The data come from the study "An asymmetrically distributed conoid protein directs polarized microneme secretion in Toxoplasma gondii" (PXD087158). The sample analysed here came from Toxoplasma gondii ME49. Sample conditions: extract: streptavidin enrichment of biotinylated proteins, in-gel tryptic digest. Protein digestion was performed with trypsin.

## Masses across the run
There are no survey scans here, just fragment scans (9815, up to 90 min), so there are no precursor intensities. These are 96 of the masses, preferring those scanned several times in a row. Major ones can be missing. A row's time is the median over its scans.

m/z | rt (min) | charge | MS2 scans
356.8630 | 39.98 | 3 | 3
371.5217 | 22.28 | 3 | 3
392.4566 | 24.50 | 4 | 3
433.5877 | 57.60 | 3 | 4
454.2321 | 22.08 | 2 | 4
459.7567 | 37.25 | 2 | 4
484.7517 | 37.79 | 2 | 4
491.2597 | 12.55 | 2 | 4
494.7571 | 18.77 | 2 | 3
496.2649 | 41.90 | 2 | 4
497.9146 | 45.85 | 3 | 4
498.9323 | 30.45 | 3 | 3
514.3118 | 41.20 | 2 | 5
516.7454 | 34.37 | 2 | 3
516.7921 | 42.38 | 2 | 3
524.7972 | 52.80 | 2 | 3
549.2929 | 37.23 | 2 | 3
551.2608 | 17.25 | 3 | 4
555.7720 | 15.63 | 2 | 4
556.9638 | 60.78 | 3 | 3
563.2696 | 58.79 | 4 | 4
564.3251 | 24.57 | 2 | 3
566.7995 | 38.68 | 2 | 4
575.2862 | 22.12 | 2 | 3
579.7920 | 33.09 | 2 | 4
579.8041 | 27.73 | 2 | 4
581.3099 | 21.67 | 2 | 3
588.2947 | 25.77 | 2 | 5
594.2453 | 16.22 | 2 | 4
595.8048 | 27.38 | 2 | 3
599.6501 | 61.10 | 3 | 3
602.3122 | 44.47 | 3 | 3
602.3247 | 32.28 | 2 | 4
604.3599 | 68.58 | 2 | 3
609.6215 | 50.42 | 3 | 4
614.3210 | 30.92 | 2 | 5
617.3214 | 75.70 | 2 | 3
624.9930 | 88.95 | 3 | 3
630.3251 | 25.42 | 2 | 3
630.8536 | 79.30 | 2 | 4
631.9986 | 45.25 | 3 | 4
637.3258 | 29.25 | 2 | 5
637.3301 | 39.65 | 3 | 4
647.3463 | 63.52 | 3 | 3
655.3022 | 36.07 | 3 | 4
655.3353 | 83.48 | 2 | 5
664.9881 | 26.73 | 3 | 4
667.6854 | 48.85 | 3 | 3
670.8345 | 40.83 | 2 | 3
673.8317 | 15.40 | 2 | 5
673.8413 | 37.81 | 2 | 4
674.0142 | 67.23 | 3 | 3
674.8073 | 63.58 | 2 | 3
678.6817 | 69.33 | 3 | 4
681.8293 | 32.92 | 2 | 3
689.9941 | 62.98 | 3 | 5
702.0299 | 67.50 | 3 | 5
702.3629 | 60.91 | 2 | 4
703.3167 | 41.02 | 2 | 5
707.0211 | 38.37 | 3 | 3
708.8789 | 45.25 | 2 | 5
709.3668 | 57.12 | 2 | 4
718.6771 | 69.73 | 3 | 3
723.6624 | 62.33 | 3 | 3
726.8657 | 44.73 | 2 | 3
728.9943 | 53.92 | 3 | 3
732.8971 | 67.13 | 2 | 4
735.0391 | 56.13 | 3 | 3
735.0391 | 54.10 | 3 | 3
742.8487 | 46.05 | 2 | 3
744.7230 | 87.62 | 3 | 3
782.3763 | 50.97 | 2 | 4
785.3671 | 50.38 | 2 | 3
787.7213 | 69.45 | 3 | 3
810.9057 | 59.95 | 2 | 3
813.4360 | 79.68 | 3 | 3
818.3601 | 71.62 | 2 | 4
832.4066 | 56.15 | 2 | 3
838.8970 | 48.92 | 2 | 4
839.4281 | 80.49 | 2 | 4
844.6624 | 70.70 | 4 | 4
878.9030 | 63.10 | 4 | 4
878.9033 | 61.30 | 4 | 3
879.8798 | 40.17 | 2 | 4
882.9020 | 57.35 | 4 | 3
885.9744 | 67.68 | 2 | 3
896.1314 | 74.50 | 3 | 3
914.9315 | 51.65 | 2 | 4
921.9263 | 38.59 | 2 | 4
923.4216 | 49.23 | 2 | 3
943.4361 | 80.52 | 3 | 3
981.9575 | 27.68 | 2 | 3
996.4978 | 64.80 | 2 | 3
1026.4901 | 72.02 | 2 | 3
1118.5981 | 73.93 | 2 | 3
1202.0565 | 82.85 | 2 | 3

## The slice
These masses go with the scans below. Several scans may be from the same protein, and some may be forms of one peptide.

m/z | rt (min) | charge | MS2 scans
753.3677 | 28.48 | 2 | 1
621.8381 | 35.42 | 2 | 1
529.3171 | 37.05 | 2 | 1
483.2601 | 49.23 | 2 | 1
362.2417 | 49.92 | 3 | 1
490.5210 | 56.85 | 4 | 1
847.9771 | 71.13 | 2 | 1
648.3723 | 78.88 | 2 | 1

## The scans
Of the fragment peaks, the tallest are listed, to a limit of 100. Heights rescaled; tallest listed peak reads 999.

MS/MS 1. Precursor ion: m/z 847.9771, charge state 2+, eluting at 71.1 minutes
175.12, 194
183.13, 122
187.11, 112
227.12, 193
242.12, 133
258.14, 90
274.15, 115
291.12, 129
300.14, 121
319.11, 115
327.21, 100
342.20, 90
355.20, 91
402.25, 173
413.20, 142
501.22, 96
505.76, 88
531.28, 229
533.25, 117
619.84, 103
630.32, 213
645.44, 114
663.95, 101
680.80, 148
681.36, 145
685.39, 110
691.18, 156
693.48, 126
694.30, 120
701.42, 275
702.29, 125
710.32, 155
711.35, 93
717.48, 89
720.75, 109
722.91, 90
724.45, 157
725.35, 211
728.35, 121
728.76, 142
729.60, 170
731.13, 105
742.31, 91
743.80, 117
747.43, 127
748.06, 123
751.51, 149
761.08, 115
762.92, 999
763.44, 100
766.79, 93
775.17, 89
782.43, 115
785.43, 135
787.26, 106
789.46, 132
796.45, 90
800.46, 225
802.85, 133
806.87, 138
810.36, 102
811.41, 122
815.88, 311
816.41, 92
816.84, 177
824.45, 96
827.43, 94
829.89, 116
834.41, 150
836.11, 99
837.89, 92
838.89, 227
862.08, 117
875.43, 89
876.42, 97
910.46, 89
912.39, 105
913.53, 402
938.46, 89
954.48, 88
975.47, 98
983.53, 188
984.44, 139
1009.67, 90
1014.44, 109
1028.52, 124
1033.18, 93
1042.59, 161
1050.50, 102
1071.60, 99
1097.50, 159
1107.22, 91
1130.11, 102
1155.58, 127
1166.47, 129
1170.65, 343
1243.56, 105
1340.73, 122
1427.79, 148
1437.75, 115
Peaks accounted for: 175.12 = y1 +R, 402.25 = y3 +QV, 531.28 = y4 +E, 800.46 = y7 +VAV, 1042.59 = y9 +EI, 1170.65 = y10 +Q, 1427.79 = y13 +SGL, 762.92 = y14²⁺ +P, 355.20 = b4
Interpretation: GLPSGLQEIVAVEQVR
Match confidence: very high, 99%

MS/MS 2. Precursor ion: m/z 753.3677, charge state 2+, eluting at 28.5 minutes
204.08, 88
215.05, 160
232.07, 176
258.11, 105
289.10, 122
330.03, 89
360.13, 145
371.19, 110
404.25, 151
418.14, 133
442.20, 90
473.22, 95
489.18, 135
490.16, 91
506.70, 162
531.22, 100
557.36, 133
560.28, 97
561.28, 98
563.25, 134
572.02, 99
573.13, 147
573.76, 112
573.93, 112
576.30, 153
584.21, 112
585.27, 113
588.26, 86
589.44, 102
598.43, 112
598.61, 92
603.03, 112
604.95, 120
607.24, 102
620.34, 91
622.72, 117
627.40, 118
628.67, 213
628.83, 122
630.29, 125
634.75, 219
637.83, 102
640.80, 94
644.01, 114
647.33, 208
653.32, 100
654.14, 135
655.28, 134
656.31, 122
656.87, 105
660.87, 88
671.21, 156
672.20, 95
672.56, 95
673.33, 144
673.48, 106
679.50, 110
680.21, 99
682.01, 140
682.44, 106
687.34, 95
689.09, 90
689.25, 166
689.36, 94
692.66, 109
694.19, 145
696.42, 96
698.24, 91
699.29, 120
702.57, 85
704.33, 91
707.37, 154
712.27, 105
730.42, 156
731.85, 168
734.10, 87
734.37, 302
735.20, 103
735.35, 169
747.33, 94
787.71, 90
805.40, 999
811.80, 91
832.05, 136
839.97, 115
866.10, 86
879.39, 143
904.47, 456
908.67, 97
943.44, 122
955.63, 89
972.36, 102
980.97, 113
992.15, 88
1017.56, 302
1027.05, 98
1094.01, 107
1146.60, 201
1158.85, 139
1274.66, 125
Peaks accounted for: 404.25 = y4, 576.30 = y6 +GD, 647.33 = y7 +A, 734.37 = y8 +S, 805.40 = y9 +A, 904.47 = y10 +V, 1017.56 = y11 +L, 1146.60 = y12 +E, 1274.66 = y13 +Q, 637.83 = y13²⁺, 232.07 = b2 +AC[+57.0215], 360.13 = b3 +Q, 489.18 = b4 +E, 628.83 = y13-H2O²⁺, 204.08 = a2, 371.19 = int(QEL), 418.14 = int(C[+57.0215]QE), 531.22 = int(C[+57.0215]QEL)
Interpretation: AC[+57.0215]QELVASAGDTGVK
Match confidence: very high, 99%

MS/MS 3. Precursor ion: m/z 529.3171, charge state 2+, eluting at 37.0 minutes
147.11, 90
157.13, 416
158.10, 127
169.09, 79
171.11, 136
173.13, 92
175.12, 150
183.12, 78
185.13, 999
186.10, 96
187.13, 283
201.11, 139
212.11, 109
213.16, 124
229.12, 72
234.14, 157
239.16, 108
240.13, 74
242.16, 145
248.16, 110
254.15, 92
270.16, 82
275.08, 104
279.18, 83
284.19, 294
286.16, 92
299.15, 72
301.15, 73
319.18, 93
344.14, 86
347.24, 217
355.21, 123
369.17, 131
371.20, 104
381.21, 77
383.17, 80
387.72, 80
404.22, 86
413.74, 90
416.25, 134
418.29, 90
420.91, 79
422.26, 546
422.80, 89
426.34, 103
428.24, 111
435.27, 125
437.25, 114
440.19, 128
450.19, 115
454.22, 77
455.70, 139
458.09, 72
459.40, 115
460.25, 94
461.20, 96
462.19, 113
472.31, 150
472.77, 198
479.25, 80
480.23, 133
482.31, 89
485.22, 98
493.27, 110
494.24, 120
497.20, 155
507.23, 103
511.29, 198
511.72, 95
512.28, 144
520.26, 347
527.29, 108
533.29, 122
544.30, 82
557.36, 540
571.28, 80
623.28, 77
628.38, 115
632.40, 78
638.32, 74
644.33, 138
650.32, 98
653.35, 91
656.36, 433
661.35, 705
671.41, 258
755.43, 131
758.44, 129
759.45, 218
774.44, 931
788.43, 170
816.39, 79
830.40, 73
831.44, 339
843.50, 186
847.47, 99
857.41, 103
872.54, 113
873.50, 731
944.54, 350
Peaks accounted for: 248.16 = y2 +TK, 533.29 = y5 +DAV, 661.35 = y6 +Q, 774.44 = y7 +L, 387.72 = y7²⁺, 873.50 = y8 +V, 437.25 = y8²⁺, 944.54 = y9 +A, 472.77 = y9²⁺, 284.19 = b3 +LAV, 644.33 = y6-NH3
Interpretation: LAVLQDAVTK
Match confidence: very high, 99%
Probable second peptide in the scan: LKDVEAVC[+57.0215]NPIISK (3+), giving 656.36 = b6, 671.41 = y6, 755.43 = b7, 831.44 = y7

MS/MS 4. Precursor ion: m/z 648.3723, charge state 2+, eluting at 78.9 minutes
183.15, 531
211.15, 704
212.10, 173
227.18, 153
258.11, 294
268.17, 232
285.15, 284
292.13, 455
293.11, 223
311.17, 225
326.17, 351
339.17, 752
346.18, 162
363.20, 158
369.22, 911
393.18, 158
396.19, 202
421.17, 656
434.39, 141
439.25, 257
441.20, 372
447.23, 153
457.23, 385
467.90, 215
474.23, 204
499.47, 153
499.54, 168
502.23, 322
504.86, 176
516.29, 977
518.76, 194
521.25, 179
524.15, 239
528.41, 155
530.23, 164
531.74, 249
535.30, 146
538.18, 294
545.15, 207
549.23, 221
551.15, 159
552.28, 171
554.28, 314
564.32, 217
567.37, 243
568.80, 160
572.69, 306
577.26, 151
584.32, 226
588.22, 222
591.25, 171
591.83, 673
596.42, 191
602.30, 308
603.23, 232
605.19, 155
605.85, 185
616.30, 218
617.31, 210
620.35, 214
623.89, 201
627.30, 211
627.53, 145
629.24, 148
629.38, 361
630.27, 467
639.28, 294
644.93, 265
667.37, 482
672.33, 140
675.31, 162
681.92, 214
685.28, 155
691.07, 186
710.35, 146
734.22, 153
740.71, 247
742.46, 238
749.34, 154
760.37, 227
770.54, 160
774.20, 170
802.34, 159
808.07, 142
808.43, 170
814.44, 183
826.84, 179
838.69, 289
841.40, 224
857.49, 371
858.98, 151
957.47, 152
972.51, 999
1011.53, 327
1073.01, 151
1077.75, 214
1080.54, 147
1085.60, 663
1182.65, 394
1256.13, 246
Peaks accounted for: 369.22 = y3 +PPR, 516.29 = y4 +F, 629.38 = y5 +L, 742.46 = y6 +L, 857.49 = y7 +D, 972.51 = y8 +D, 1085.60 = y9 +L, 1182.65 = y10 +P, 591.83 = y10²⁺, 211.15 = b2 +LP, 439.25 = b4 +LD, 554.28 = b5 +D, 667.37 = b6 +L, 183.15 = a2, 326.17 = int(PLD), 441.20 = int(PLDD), 457.23 = int(LDDL)
Interpretation: LPLDDLLFPPR
Match confidence: very high, 99%

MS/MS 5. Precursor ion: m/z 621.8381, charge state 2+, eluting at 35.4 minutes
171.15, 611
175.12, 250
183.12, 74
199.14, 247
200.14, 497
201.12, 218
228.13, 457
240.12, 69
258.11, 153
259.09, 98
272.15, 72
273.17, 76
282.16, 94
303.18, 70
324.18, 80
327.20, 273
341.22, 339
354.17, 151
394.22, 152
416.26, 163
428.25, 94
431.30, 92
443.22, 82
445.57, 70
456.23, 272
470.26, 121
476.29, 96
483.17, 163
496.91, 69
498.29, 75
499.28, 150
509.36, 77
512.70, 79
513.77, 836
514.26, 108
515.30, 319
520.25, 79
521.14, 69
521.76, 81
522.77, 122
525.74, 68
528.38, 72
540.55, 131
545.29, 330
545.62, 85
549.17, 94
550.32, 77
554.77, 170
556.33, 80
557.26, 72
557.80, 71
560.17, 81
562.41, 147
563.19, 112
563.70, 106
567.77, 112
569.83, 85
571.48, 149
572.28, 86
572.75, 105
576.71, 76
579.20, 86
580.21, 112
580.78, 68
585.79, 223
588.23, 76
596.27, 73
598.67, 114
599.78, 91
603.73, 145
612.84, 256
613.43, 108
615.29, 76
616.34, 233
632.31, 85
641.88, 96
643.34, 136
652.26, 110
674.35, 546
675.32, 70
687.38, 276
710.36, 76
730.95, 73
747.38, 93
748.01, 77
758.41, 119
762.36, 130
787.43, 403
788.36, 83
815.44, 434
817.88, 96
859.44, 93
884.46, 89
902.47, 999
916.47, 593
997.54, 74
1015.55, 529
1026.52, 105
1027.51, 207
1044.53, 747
Peaks accounted for: 175.12 = y1 +R, 303.18 = y2 +Q, 674.35 = y5 +EEL, 787.43 = y6 +I, 394.22 = y6²⁺, 916.47 = y7 +E, 1044.53 = y8 +Q, 522.77 = y8²⁺, 327.20 = b3 +VVQ, 1026.52 = y8-H2O, 1027.51 = y8-NH3, 171.15 = a2, 612.84 = parent-H2O²⁺, 470.26 = int(VQEI)
Interpretation: VVQEIEELQR
Match confidence: very high, 99%

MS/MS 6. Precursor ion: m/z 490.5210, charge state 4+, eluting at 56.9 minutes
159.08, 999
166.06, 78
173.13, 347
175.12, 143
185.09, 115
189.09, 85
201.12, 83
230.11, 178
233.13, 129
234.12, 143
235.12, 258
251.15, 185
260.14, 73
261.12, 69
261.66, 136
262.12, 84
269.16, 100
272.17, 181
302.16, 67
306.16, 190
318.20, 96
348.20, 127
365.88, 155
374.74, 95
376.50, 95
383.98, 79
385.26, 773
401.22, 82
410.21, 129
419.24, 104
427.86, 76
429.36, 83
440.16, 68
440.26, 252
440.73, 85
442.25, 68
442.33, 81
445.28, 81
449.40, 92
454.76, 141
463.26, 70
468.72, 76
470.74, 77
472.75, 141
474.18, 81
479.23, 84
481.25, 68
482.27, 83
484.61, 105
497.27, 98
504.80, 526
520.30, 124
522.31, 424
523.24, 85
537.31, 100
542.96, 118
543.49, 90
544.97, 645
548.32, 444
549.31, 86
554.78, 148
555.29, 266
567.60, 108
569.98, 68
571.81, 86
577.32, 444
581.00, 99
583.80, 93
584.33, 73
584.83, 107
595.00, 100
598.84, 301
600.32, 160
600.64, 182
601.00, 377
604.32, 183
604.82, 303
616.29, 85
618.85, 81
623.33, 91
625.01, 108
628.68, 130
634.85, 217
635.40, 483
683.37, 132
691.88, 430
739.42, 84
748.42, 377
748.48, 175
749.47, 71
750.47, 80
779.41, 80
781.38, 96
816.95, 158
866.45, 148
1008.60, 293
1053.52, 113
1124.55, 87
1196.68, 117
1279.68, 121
Peaks accounted for: 175.12 = y1 +R, 385.26 = y3 +PL, 522.31 = y4 +H, 261.66 = y4²⁺, 635.40 = y5 +L, 318.20 = y5²⁺, 748.48 = y6 +L, 374.74 = y6²⁺, 1008.60 = y8 +PY, 504.80 = y8²⁺, 548.32 = y9²⁺ +S, 365.88 = y9³⁺, 1196.68 = y10 +T, 598.84 = y10²⁺, 691.88 = y11²⁺ +W, 748.42 = y12²⁺ +L, 816.95 = y13²⁺ +H, 544.97 = y13³⁺, 577.32 = y14³⁺ +P, 601.00 = y15³⁺ +A, 159.08 = b2 +SA, 230.11 = b3 +A, 683.37 = y11-NH3²⁺, 739.42 = y12-H2O²⁺, 185.09 = int(SP), 189.09 = int(TS), 233.13 = int(PY-CO), 235.12 = int(PH), 251.15 = int(HL), 261.12 = int(PY), 306.16 = int(APH), 348.20 = int(PHL), 419.24 = int(APHL)
Interpretation: SAAPHLWTSPYLLHPLR
Match confidence: very high, 99%

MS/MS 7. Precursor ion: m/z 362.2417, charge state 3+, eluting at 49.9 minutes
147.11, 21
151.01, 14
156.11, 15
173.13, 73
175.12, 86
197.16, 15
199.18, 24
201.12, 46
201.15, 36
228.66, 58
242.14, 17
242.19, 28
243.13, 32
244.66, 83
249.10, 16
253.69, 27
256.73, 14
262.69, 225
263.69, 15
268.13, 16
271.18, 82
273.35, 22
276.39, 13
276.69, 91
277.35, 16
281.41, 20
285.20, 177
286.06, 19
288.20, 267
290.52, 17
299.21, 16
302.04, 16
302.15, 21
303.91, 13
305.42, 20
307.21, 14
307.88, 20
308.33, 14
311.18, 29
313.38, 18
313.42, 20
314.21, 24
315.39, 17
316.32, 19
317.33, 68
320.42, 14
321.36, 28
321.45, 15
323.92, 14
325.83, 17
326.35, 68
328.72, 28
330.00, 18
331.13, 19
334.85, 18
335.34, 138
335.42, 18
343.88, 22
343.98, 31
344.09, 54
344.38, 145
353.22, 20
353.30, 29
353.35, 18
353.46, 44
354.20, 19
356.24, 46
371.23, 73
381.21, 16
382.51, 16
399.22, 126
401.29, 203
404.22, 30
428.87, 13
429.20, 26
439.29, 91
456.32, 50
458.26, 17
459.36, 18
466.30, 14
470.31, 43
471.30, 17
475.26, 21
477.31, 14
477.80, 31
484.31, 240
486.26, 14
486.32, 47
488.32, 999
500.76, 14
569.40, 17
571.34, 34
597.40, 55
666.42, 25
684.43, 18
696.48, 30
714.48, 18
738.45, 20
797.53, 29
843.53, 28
Peaks accounted for: 175.12 = y1 +R, 288.20 = y2 +L, 401.29 = y3 +L, 201.15 = y3²⁺, 488.32 = y4 +S, 244.66 = y4²⁺, 714.48 = y6 +LI, 843.53 = y7 +E, 486.32 = y8²⁺ +K, 242.19 = b2 +IK, 371.23 = b3 +E, 484.31 = b4 +L, 597.40 = b5 +I, 684.43 = b6 +S, 271.18 = y2-NH3, 470.31 = y4-H2O, 471.30 = y4-NH3, 696.48 = y6-H2O, 477.31 = y8-H2O²⁺, 477.80 = y8-NH3²⁺, 353.22 = b3-H2O, 354.20 = b3-NH3, 466.30 = b4-H2O, 666.42 = b6-H2O, 456.32 = a4, 569.40 = a5, 356.24 = parent-H2O³⁺, 173.13 = int(IS-CO), 201.12 = int(IS), 243.13 = int(EL), 314.21 = int(LIS)
Interpretation: IKELISLLR
Match confidence: very high, 99%

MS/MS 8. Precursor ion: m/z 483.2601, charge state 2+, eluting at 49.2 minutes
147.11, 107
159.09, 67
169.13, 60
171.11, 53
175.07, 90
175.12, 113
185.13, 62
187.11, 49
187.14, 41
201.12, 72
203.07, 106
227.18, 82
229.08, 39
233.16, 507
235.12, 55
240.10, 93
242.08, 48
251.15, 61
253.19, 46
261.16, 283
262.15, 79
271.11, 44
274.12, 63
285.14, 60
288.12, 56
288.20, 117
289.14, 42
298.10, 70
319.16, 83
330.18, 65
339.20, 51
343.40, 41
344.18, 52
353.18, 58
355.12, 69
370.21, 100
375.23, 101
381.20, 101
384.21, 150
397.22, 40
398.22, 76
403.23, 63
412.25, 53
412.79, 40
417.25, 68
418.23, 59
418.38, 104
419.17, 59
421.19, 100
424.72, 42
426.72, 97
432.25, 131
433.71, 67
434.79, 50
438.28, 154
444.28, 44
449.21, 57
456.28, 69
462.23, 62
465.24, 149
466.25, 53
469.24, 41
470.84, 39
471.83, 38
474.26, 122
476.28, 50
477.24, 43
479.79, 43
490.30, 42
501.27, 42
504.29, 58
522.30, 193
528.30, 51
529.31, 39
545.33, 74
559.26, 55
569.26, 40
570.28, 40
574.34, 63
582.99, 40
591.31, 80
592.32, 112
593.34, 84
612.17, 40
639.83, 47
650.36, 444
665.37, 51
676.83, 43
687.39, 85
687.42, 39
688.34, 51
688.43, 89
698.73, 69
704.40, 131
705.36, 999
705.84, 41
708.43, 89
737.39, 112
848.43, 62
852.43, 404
Peaks accounted for: 147.11 = y1 +K, 319.16 = y3 +GD, 432.25 = y4 +I, 545.33 = y5 +L, 705.36 = y6 +C[+57.0215], 353.18 = y6²⁺, 852.43 = y7 +F, 426.72 = y7²⁺, 261.16 = b2 +LF, 421.19 = b3 +C[+57.0215], 688.34 = y6-NH3, 344.18 = y6-H2O²⁺, 233.16 = a2
Interpretation: LFC[+57.0215]LIGDK
Match confidence: very high, 99%

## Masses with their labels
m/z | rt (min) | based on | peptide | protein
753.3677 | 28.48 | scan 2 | AC[+57.0215]QELVASAGDTGVK | Tetratricopeptide repeat-containing protein (S8F0X8)
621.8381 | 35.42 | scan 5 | VVQEIEELQR | CPSF A subunit region protein (S8EVR5)
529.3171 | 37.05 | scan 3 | LAVLQDAVTK | CPSF A subunit region protein (S8EVR5)
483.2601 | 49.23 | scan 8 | LFC[+57.0215]LIGDK | Tetratricopeptide repeat-containing protein (S8F0X8)
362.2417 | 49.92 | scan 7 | IKELISLLR | Tetratricopeptide repeat-containing protein (S8F0X8)
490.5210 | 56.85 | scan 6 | SAAPHLWTSPYLLHPLR | CPSF A subunit region protein (S8EVR5)
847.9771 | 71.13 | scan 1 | GLPSGLQEIVAVEQVR | CPSF A subunit region protein (S8EVR5)
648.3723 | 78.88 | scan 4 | LPLDDLLFPPR | CPSF A subunit region protein (S8EVR5)

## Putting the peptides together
- Scans 1, 3, 4, 5 and 6: 5 peptides of CPSF A subunit region protein (TGME49_267710, S8EVR5). These scans cover residues 392-419, 511-526, 1993-2002 and 2071-2080 of its 2082 residues.
- Scans 2, 7 and 8: 3 peptides of Tetratricopeptide repeat-containing protein (TGME49_268870, S8F0X8). These scans cover residues 371-378 and 468-491 of its 1031 residues.